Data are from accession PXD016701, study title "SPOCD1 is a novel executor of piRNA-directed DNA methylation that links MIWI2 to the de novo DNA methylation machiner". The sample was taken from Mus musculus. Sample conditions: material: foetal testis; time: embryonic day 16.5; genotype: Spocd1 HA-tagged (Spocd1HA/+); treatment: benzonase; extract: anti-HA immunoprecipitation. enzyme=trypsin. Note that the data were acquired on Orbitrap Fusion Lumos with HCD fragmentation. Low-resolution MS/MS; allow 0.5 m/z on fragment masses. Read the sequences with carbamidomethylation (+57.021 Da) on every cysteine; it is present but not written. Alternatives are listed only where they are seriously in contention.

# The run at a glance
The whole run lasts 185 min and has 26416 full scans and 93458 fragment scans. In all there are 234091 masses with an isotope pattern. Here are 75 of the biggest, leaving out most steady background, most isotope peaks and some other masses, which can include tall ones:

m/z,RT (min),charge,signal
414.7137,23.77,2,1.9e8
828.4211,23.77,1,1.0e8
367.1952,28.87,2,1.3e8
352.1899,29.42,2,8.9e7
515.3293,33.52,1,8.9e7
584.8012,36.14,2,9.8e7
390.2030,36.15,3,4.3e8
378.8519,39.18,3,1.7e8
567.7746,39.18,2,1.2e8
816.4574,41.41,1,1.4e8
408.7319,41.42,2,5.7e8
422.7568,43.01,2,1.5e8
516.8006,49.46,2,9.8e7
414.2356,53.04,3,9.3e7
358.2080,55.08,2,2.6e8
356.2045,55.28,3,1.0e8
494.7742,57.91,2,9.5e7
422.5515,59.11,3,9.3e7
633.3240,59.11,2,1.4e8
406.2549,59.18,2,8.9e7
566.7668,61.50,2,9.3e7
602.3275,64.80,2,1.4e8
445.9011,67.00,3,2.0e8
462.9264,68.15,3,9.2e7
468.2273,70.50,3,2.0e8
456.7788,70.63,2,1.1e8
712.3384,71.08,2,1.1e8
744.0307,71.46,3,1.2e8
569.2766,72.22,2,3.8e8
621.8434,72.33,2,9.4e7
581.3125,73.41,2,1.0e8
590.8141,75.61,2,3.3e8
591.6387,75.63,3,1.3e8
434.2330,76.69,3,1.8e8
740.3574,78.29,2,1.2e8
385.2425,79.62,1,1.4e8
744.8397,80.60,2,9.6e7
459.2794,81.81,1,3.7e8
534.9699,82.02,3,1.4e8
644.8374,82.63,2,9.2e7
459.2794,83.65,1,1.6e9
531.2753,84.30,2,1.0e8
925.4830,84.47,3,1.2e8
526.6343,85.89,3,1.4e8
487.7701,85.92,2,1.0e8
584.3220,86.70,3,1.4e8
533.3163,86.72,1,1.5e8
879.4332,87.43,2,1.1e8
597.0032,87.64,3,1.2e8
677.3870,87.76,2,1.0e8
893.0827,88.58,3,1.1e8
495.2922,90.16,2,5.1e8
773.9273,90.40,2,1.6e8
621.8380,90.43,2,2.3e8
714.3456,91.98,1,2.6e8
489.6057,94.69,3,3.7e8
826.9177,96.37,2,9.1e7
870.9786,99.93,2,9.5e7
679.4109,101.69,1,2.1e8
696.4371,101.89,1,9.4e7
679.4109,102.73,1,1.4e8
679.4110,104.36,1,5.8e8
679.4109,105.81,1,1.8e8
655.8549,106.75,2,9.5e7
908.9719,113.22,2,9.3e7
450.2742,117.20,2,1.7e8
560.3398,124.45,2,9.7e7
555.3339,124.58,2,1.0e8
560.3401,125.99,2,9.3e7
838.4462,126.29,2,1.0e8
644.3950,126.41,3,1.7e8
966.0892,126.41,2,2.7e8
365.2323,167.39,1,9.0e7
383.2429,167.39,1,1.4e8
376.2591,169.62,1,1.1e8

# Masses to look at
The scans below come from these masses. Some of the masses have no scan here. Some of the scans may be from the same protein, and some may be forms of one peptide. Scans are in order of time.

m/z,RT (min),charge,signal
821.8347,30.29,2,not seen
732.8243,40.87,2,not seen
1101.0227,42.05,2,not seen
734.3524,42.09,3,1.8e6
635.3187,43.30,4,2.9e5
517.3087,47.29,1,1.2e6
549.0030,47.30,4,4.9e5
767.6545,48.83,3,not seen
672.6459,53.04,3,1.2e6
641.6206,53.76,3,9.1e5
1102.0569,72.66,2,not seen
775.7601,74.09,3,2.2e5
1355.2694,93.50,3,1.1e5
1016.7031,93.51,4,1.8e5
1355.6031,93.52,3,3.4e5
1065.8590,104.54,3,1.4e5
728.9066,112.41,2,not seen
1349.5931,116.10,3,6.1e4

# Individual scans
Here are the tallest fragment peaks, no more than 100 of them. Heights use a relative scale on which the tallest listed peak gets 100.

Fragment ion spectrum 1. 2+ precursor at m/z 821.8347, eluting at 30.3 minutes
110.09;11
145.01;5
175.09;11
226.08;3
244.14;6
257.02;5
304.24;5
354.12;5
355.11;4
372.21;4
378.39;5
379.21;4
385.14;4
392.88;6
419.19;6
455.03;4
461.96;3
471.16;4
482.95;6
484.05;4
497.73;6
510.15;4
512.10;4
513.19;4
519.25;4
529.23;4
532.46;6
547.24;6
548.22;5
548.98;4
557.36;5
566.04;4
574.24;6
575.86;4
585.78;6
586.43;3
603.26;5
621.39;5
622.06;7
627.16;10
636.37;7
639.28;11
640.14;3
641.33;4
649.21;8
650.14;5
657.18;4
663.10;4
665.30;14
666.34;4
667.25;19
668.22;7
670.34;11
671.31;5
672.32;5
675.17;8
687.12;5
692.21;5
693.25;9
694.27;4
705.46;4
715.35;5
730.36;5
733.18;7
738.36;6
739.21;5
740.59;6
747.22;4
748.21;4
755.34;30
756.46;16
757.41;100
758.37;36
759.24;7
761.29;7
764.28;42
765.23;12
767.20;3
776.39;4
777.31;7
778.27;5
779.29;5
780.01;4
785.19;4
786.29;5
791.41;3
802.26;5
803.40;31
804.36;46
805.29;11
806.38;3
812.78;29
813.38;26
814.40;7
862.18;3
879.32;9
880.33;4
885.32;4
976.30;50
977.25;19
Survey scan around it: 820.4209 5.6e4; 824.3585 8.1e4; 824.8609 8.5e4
What each peak is: y1 +R 175.09, y2 +E 304.24, y4 +CY 627.16, y7 +PDH 976.30, y12^2+ 757.41, b2 +EN 244.14, b3 +Q 372.21, b6 +TGH 667.25, b11^2+ 670.34, b2-18 226.08, b3-18 354.12, b5-18 512.10, b6-18 649.21, a6 639.28, y5 or b7 764.28, y6 or b8 879.32, parent-18^2+ 812.78, immonium H 110.09, b6 isotope 668.22, y7 isotope 977.25
Top hit: ENQTGHPDHCYER (prob. 99%)

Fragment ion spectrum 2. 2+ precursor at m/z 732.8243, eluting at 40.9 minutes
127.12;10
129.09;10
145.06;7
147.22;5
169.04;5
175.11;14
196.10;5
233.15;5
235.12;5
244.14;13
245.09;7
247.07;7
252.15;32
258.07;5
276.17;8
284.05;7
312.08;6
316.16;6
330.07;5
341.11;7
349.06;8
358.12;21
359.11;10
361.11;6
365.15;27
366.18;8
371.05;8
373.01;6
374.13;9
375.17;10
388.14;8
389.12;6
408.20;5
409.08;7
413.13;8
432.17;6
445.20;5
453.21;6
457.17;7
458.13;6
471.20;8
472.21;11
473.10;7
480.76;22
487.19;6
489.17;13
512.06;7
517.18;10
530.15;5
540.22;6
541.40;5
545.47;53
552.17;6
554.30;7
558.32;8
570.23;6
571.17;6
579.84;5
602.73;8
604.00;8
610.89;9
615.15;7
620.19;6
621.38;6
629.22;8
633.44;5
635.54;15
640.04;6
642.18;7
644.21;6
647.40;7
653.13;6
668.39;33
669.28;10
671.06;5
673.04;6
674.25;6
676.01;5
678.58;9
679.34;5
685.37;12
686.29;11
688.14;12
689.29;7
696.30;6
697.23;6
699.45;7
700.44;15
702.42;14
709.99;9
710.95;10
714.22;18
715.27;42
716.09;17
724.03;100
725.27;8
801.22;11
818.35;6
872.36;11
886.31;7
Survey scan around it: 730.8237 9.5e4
What each peak is: none made
Top hit: unassigned

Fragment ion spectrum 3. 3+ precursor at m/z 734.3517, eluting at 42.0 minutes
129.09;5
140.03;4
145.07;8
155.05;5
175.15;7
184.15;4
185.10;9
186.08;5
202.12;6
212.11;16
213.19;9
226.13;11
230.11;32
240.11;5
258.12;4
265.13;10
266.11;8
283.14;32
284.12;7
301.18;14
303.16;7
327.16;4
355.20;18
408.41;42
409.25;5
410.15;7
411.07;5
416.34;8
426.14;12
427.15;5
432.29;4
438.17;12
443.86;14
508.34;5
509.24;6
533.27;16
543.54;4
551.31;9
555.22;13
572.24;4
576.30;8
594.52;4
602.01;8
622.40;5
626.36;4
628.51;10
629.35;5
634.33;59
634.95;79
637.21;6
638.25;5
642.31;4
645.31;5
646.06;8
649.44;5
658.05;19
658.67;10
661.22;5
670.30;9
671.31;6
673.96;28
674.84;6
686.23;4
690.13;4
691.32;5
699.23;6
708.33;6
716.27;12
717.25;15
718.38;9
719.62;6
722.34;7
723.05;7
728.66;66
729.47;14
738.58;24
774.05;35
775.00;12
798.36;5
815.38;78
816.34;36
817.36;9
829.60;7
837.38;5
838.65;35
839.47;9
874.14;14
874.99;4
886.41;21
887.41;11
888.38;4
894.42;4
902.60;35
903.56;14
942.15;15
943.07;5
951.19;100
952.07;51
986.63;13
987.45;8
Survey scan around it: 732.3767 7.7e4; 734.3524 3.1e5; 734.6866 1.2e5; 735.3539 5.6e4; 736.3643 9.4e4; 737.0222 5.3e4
What each peak is: y1 +R 175.15, y3 +GA 303.16, y4 +E 432.29, y5 +T 533.27, y6 +K 661.22, y8 +PG 815.38, y8^2+ 408.41, y9 +A 886.41, y13^2+ 645.31, y14^2+ +G 673.96, y15^2+ +E 738.58, y16^2+ +A 774.05, y17^2+ +E 838.65, y18^2+ +A 874.14, y19^2+ +G 902.60, y20^2+ +P 951.19, y20^3+ 634.33, y21^2+ +A 986.63, b2 +QT 230.11, b3 +A 301.18, b2-18 212.11, b3-18 283.14, b5-17 438.17, b6-17 509.24, b8-18 708.33, b9-18 837.38, a2 202.12, y9^2+ or y14-18^3+ 443.86, y21^3+ or b14^2+ 658.05, parent-18^3+ 728.66, y8 isotope 816.34, y9 isotope 887.41
Top hit: QTAPGAEAEGSTSQAPGKTEGAR (prob. 99%)

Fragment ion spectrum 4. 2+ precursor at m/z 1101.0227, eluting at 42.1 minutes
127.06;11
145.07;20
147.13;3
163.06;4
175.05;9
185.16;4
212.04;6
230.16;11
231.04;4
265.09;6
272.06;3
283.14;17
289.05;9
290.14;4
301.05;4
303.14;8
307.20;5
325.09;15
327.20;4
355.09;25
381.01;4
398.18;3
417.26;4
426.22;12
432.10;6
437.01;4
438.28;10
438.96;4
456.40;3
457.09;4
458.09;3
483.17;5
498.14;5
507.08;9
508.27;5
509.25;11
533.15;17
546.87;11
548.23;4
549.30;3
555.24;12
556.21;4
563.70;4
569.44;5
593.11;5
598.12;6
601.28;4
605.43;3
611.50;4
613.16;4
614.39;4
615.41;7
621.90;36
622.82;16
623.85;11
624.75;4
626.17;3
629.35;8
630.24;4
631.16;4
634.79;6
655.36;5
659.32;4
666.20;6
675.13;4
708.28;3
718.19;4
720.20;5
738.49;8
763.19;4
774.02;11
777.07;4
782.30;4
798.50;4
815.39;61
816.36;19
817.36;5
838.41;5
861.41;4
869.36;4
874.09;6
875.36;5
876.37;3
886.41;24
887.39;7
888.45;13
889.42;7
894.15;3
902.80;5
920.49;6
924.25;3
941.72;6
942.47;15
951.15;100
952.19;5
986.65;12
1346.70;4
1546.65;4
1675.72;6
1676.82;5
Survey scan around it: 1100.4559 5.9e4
The same neutral mass as scan 3, at another charge and at about the same time. The peaks in common include scan 3's y4, y5, y8, y9, y15^2+, y16^2+, y20^2+ and y21^2+.
What each peak is: y1 +R 175.05, y3 +GA 303.14, y4 +E 432.10, y5 +T 533.15, y7 +GK 718.19, y8 +P 815.39, y9 +A 886.41, y14 1346.70, y15^2+ +E 738.49, y16 +A 1546.65, y16^2+ 774.02, y17 +E 1675.72, y20^2+ +PGA 951.15, y21^2+ +A 986.65, b2 +QT 230.16, b3 +A 301.05, b4 +P 398.18, b7 +GAE 655.36, y9-17 869.36, b2-18 212.04, b3-18 283.14, b5-17 438.28, b6-17 509.25, b8-18 708.28, a6 498.14, y8 isotope 816.36, y9 isotope 887.39, y17 isotope 1676.82
Top hit: QTAPGAEAEGSTSQAPGKTEGAR (prob. 99%)

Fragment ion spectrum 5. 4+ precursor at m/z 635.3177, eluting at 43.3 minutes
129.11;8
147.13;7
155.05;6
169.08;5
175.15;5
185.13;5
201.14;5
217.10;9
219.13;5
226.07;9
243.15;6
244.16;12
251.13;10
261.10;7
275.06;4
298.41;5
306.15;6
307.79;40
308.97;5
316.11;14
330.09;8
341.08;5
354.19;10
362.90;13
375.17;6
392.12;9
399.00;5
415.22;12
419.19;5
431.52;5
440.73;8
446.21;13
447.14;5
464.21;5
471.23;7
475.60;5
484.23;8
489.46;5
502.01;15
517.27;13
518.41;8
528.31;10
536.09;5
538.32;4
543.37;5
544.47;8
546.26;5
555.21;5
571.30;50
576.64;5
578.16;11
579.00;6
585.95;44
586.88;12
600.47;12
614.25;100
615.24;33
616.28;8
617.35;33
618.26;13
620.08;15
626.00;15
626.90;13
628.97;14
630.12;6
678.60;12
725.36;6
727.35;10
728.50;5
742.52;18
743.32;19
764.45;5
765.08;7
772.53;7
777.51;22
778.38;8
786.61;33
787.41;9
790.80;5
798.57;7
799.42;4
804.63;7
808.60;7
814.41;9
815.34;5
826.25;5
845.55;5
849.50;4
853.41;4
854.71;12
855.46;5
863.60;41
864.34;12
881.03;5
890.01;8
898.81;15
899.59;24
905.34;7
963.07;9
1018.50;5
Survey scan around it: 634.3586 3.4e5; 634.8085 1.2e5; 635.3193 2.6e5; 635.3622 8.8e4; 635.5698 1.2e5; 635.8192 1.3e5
What each peak is: y1 +R 175.15, y4 +SSP 446.21, y5 +A 517.27, y6 +P 614.25, y6^2+ 307.79, y7 +Q 742.52, b5 555.21, b7 +TA 727.35, b8 +S 814.41, b11^2+ +KEQ 600.47, b12^2+ +G 628.97, b13^2+ +V 678.60, b14^2+ +E 743.32, b15^2+ +S 786.61, b17^2+ +PG 863.60, b18^2+ +A 898.81, b19^2+ +Q 963.07, b15-18^2+ 777.51, a1 129.11, a2 226.07, y4 isotope 447.14, y6 isotope 615.24, b7 isotope 728.50, b8 isotope 815.34
Top hit: RPEATTASKEQGVESPGAQPASSPR (prob. 99%)

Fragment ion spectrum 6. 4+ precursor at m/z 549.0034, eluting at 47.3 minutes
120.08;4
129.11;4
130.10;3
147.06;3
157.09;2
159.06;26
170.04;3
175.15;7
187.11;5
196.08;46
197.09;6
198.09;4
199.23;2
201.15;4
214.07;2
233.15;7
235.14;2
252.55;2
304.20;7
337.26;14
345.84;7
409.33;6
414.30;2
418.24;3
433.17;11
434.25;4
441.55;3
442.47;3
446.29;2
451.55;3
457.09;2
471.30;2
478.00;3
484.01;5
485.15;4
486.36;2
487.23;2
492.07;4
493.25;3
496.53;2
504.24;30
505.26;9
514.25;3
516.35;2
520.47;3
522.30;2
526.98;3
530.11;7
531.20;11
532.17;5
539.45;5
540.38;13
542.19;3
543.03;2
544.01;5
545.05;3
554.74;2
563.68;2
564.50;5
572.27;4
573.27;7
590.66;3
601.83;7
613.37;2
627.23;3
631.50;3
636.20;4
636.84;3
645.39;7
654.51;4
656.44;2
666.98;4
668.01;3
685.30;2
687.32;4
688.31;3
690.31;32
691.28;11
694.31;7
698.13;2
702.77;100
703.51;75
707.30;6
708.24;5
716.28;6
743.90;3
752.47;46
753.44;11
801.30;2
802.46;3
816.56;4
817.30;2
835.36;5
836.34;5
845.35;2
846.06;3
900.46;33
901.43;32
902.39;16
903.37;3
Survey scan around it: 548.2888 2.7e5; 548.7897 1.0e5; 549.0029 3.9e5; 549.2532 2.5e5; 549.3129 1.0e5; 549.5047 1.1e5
What each peak is: y1 +R 175.15, y2 +E 304.20, y3 +E 433.17, y4 +A 504.24, y5 +W 690.31, b14^2+ 702.77, b15^2+ +V 752.47, immonium W 159.06, y3 isotope 434.25, y4 isotope 505.26, y5 isotope 691.28
Top hit: NRGSERPSSSSGSDVWAEER (prob. 99%)

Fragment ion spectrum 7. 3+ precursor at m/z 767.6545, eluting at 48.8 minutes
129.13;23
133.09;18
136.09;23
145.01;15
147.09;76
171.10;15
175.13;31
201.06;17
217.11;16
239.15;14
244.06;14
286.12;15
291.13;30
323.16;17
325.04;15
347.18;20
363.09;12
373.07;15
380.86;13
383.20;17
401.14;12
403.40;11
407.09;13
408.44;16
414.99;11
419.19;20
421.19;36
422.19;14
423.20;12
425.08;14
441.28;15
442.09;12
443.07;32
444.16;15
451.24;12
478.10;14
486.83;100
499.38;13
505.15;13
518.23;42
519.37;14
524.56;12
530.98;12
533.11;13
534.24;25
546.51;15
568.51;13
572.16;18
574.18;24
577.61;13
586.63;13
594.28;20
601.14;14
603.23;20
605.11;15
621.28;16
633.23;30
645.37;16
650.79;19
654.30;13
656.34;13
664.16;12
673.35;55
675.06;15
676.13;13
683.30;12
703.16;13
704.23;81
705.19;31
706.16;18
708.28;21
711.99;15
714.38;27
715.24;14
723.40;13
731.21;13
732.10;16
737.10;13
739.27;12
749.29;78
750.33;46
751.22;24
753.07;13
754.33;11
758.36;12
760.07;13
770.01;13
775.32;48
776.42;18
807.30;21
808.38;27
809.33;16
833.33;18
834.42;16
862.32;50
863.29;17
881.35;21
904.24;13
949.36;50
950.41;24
What each peak is: y1 +R 175.13, y3 +ED 419.19, y4 +V 518.23, y5 +D 633.23, y6 +A 704.23, y7 +A 775.32, y8 +S 862.32, y9 +S 949.36, b2 +SR 244.06, b3 +E 373.07, b5 +NS 574.18, b6 +V 673.35, b7 +C 833.33, y3-18 401.14, y4 isotope 519.37, y6 isotope 705.19, y7 isotope 776.42, y8 isotope 863.29, y9 isotope 950.41
Top hit: SRENSVCSDTSESSAADVEDR (prob. 99%)

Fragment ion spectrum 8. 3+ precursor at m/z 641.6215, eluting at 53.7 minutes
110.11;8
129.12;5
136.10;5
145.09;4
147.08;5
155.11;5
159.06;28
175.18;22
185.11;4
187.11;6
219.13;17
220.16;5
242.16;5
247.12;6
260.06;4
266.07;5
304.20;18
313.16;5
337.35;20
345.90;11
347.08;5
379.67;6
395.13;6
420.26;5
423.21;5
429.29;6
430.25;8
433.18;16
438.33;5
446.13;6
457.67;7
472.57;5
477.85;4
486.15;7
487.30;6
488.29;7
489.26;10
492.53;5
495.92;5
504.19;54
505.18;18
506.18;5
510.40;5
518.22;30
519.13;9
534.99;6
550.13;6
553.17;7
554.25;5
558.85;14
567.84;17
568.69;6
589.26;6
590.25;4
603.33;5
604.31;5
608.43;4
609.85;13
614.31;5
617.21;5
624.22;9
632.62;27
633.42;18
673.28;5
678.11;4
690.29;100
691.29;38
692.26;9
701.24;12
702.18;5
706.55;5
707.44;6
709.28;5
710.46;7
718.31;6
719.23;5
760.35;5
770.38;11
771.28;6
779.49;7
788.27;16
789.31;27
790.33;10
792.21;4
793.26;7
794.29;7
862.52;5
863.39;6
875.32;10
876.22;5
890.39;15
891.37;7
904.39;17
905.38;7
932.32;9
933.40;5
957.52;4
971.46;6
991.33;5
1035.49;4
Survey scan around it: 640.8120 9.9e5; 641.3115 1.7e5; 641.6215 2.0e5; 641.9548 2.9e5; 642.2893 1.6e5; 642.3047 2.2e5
Compared with scan 6, the neutral mass is about 270.14 Da lighter. Shared peaks include that scan's y1, y2, y3, y4 and y5. Shifted by that mass, divided by the ion's charge: that scan's b14^2+ to 567.84 (b12^2+ here).
What each peak is: y1 +R 175.18, y2 +E 304.20, y3 +E 433.18, y4 +A 504.19, y5 +W 690.29, y5^2+ 345.90, y6 +V 789.31, y7 +D 904.39, y8 +S 991.33, y16^2+ 890.39, b2 +GS 145.09, b4 +ER 430.25, b6 +PS 614.31, b7 +S 701.24, b8 +S 788.27, b9 +S 875.32, b10 +G 932.32, b12^2+ +SD 567.84, b8-18 770.38, b12-18^2+ 558.85, immonium W 159.06, y4 isotope 505.18, y5 isotope 691.29, b7 isotope 702.18, b8-18 isotope 771.28, y6 isotope 790.33, b9 isotope 876.22, y7 isotope 905.38
Top hit: GSERPSSSSGSDVWAEER (prob. 99%)

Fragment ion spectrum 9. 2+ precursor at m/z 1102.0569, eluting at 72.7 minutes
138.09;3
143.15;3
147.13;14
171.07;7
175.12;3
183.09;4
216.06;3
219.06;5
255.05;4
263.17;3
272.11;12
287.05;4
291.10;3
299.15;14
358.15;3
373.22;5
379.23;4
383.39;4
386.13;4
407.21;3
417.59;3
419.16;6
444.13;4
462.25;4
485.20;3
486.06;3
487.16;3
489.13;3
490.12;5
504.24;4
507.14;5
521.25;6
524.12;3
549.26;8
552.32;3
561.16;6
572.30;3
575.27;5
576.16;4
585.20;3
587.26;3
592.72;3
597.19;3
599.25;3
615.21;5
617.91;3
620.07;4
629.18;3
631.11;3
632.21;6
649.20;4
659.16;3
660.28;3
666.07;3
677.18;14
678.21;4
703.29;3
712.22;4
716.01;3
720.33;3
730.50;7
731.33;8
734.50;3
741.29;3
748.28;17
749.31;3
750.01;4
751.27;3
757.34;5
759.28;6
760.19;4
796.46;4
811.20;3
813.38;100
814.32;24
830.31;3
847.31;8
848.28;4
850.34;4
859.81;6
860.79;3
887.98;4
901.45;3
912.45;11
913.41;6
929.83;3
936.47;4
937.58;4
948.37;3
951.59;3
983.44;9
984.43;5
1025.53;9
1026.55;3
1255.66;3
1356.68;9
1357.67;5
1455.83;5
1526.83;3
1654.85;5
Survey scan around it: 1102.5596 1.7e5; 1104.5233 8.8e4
What each peak is: y1 +R 175.12, y2 +P 272.11, y3 +T 373.22, y6 +GAA 572.30, y9 +PSG 813.38, y10 +V 912.45, y11 +A 983.44, y15 1255.66, y16 +T 1356.68, y18 +AV 1526.83, y20 +GA 1654.85, b2 +AV 171.07, b3 +Q 299.15, b4 +Y 462.25, b5 +S 549.26, b7 +GA 677.18, b8 +A 748.28, b9 +V 847.31, b10 +T 948.37, b8-17 731.33, b9-17 830.31, a2 143.15, a5 521.25, a7 649.20, a8 720.33, b7 isotope 678.21, b8 isotope 749.31, y9 isotope 814.32, b9 isotope 848.28, y10 isotope 913.41, y11 isotope 984.43, y16 isotope 1357.67
Top hit: AVQYSGAAVTSGGAAVPSGGAATPR (prob. 99%)

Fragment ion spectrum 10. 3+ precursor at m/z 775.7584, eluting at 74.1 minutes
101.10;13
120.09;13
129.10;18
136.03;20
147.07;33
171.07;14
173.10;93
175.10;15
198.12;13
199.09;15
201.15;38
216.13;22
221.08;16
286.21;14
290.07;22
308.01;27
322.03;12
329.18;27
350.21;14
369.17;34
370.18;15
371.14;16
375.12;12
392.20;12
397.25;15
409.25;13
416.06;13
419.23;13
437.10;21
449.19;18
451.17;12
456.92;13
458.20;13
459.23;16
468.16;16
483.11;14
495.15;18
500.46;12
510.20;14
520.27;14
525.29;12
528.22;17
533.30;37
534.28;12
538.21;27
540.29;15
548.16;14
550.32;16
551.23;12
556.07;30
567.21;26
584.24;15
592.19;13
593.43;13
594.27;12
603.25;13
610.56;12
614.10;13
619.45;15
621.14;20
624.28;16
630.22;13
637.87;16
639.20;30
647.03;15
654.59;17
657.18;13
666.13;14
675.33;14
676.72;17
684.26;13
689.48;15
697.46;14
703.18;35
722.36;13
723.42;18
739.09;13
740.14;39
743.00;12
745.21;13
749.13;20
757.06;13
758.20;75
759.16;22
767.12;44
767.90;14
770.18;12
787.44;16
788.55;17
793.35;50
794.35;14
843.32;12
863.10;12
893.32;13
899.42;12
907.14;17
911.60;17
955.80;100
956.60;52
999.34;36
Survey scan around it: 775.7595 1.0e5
What each peak is: y1 +R 175.10, y3 +PP 369.17, y4 +V 468.16, y5 +V 567.21, y7 +GV 723.42, y9 +ST 911.60, y11^2+ +AQ 556.07, y14^2+ +PVA 689.48, y15^2+ +H 758.20, y19^2+ 907.14, y20^2+ +P 955.80, y21^2+ +S 999.34, b2 +TV 201.15, b3 +Q 329.18, b4 +S 416.06, a2 173.10
Top hit: TVQSPGAAVHPVAAQSTGVVVPPR (prob. 99%)

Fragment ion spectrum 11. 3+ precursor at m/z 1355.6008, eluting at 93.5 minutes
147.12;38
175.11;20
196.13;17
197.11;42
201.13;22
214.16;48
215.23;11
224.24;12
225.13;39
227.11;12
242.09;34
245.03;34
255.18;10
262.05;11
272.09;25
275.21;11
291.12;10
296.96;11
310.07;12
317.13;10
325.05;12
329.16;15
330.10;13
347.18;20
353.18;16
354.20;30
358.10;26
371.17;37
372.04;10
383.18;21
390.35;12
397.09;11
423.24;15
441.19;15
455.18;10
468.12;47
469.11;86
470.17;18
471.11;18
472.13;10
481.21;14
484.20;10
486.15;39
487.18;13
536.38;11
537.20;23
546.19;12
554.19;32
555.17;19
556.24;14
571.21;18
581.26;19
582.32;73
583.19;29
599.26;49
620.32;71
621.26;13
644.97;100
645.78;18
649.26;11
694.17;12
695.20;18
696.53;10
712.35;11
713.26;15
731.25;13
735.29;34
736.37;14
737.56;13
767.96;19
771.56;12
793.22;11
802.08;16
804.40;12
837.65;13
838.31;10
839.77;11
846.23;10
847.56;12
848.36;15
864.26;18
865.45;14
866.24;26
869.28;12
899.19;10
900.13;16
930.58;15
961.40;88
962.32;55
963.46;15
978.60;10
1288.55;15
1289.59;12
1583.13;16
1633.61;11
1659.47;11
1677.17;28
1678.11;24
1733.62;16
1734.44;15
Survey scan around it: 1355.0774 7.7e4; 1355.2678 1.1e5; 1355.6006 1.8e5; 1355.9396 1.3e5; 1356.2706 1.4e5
What each peak is: y1 +R 175.11, y2 +S 262.05, y5 +TEK 620.32, y6 +D 735.29, y7 +E 864.26, y8 +P 961.40, y8^2+ 481.21, y11 +PTE 1288.55, y11^2+ 644.97, y17^2+ 930.58, y29^2+ 1583.13, y30^2+ +T 1633.61, y31^2+ +S 1677.17, y32^2+ +L 1733.62, b2 +QL 242.09, b3 +E 371.17, b4 +D 486.15, b5 +I 599.26, b6 +L 712.35, y2-17 245.03, b3-18 353.18, b4-18 468.12, b4-17 469.11, b5-18 581.26, a2 214.16, a5 571.21, b3 isotope 372.04, b4-17 isotope 470.17, b4 isotope 487.18, y5 isotope 621.26, y6 isotope 736.37, y8 isotope 962.32, y11 isotope 1289.59
Top hit: QLEDILSTYCVDNN[+0.9840]QGGPAEEGAQGEPTEPEDTEKSR (prob. 35%); or QLEDILSTYCVDN[+0.9840]NQGGPAEEGAQGEPTEPEDTEKSR (prob. 30%); or QLEDILSTYCVDNNQGGPAEEGAQ[+0.9840]GEPTEPEDTEKSR (prob. 10%); or QLEDILSTYCVDNNQ[+0.9840]GGPAEEGAQGEPTEPEDTEKSR (prob. 10%)

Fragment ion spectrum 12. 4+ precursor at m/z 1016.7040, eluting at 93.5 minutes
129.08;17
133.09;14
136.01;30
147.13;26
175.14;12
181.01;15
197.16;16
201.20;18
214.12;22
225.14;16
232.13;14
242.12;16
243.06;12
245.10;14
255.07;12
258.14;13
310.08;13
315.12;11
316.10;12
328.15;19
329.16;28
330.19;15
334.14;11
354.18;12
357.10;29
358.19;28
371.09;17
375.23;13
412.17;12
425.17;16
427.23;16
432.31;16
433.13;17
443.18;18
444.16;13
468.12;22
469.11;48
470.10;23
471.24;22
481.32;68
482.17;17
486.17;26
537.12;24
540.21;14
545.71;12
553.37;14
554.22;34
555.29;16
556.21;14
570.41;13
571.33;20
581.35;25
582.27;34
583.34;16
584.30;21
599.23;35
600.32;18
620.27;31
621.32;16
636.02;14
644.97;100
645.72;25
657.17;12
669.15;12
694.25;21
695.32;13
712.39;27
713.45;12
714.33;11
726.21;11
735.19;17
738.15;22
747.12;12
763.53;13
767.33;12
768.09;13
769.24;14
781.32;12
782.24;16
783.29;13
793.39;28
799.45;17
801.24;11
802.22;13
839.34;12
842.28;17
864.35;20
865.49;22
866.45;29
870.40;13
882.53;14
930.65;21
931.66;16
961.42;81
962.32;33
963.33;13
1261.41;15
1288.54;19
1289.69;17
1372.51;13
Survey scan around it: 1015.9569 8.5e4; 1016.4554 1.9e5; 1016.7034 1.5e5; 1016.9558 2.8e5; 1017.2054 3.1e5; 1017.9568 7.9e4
What each peak is: y1 +R 175.14, y5 620.27, y6 +D 735.19, y7 +E 864.35, y8 +P 961.42, y8^2+ 481.32, y11 +PTE 1288.54, y11^2+ 644.97, b2 +QL 242.12, b3 +E 371.09, b4 +D 486.17, b5 +I 599.23, b6 +L 712.39, b7 +S 799.45, y2-17 245.10, b3-17 354.18, b4-18 468.12, b4-17 469.11, b5-17 582.27, a2 214.12, immonium Y 136.01, b5-17 isotope 583.34, b5 isotope 600.32, y5 isotope 621.32, b6 isotope 713.45, y8 isotope 962.32, y11 isotope 1289.69
Top hit: QLEDILSTYCVDNNQGGPAEEGAQGEPTEPEDTEKSR (prob. 90%)

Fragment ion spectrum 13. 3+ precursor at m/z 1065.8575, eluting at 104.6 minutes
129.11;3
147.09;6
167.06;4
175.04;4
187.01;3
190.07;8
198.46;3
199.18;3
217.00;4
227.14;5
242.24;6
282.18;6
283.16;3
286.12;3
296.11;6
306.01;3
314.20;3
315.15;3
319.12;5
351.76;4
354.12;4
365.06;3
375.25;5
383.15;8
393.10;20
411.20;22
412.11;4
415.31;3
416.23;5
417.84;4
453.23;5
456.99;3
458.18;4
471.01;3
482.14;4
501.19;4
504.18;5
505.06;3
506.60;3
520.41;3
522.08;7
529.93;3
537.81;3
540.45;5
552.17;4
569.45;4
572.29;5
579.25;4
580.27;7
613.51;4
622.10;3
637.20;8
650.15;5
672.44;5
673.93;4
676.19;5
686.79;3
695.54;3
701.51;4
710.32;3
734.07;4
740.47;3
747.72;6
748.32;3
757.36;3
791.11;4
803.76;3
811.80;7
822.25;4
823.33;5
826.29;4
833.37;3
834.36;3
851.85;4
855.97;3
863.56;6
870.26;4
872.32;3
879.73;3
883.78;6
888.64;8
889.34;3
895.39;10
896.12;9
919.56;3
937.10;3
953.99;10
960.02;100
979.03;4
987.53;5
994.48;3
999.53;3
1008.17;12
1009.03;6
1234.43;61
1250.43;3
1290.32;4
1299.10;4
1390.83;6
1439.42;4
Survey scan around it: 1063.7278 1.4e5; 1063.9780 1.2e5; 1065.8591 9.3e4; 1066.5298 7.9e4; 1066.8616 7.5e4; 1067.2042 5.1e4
What each peak is: y1 +R 175.04, y20^2+ 1008.17, y24^2+ 1234.43, y27^2+ +PSE 1390.83, y28^2+ +P 1439.42, b1 +[+42.0106]-M[+15.9949] 190.07, b2 +E 319.12, b3 +P 416.23, b7 826.29, y28-18^3+ 953.99, y18^2+ or y26^3+ 895.39, y19^2+ or y28^3+ 960.02
Top hit: [+42.0106]-M[+15.9949]EPPSEPEPEPQPLAEASAAAPLRAPEVAR (prob. 90%)

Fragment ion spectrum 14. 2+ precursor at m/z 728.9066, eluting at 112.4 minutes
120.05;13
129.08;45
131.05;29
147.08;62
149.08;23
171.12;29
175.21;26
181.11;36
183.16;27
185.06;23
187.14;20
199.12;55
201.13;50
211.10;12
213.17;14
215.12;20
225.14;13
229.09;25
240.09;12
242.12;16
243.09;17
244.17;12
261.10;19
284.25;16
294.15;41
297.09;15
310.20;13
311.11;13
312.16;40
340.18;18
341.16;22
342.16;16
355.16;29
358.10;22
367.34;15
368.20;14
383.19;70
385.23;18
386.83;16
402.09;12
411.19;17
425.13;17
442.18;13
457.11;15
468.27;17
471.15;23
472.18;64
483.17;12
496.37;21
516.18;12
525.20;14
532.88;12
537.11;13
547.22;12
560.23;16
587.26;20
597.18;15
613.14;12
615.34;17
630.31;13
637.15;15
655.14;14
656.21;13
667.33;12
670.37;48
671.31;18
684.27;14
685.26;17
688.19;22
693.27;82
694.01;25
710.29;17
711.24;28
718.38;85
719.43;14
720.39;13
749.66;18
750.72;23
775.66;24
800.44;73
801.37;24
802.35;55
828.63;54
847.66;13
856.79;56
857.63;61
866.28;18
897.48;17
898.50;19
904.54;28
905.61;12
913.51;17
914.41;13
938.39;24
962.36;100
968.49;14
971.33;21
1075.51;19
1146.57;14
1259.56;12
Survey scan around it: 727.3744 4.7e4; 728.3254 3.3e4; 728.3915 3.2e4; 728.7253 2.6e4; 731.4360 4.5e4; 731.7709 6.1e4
What each peak is: none made
Top hit: not identified

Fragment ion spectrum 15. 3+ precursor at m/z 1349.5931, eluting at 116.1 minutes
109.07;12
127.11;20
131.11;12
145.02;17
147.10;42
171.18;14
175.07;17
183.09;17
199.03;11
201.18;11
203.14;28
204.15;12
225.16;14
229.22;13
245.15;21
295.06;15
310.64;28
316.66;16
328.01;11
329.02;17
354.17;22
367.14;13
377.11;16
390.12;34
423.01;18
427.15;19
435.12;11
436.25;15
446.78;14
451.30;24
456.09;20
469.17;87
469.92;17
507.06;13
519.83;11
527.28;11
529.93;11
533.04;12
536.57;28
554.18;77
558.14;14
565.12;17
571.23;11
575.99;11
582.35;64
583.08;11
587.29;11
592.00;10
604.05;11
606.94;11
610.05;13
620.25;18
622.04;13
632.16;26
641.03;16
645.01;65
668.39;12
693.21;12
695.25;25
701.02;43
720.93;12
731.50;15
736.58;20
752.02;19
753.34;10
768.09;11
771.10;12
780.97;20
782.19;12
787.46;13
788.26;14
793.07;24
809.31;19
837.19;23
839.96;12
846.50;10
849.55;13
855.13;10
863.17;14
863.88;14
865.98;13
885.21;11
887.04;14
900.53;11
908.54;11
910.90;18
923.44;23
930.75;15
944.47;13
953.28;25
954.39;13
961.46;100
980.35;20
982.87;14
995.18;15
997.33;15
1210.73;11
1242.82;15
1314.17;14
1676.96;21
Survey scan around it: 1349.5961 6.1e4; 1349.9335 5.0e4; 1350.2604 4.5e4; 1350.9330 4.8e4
Relative to scan 12, this peptide measures about 17.03 Da lighter. Recurring here: that scan's y1, y5, y8 and y11^2+. Shifted by that mass: that scan's b2 to 225.16, b3 to 354.17, b4 to 469.17, b5 to 582.35, b6 to 695.25.
What each peak is: y1 +R 175.07, y3 +KS 390.12, y5 +TE 620.25, y5^2+ 310.64, y8 +PED 961.46, y11^2+ +PTE 645.01, y16^2+ 865.98, y25^2+ 1314.17, y31^2+ 1676.96, b2 +[-17.0265]-QL 225.16, b3 +E 354.17, b4 +D 469.17, b5 +I 582.35, b6 +L 695.25, y2-17 245.15, y8-17 944.47, a5 554.18
Top hit: [-17.0265]-QLEDILSTYCVDNNQGGPAEEGAQGEPTEPEDTEKSR (prob. 90%)

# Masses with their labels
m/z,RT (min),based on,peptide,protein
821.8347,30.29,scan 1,ENQTGHPDHCYER,Tdrd3
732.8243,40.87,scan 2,not assigned,-
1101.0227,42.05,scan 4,QTAPGAEAEGSTSQAPGKTEGAR,Txlna
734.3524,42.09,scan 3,QTAPGAEAEGSTSQAPGKTEGAR,Txlna
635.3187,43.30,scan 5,RPEATTASKEQGVESPGAQPASSPR,Txlna
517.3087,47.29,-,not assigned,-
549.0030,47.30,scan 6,NRGSERPSSSSGSDVWAEER,Tdrd3
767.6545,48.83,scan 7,SRENSVCSDTSESSAADVEDR,Uri1
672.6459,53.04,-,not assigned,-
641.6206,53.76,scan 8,GSERPSSSSGSDVWAEER,Tdrd3
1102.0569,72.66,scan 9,AVQYSGAAVTSGGAAVPSGGAATPR,Armcx2
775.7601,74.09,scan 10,TVQSPGAAVHPVAAQSTGVVVPPR,Armcx2
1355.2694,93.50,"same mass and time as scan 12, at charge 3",QLEDILSTYCVDNNQGGPAEEGAQGEPTEPEDTEKSR,Txlna
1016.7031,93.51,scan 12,QLEDILSTYCVDNNQGGPAEEGAQGEPTEPEDTEKSR,Txlna
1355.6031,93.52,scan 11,QLEDILSTYCVDNN[+0.9840]QGGPAEEGAQGEPTEPEDTEKSR (site uncertain),Txlna
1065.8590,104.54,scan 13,[+42.0106]-M[+15.9949]EPPSEPEPEPQPLAEASAAAPLRAPEVAR,Uri1
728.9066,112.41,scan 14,not assigned,-
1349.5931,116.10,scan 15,[-17.0265]-QLEDILSTYCVDNNQGGPAEEGAQGEPTEPEDTEKSR,Txlna

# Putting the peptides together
- Scans 1, 6 and 8: 3 peptides of Tudor domain-containing protein 3 (Tdrd3, Q91W18). These scans cover residues 448-467 and 537-549 of its 743 residues.
- Scans 3, 4, 5, 11, 12 and 15: 3 peptides of Alpha-taxilin (Txlna, Q6PAM1). These scans cover residues 36-58, 77-113 and 501-525 of its 554 residues.
- Scans 7 and 13: 2 peptides of Unconventional prefoldin RPB5 interactor (Uri1, Q3TLD5). These scans cover residues 1-30 and 411-431 of its 531 residues.
- Scans 9 and 10: 2 peptides of Armadillo repeat-containing X-linked protein 2 (Armcx2, Q6A058). These scans cover residues 295-343 of its 784 residues.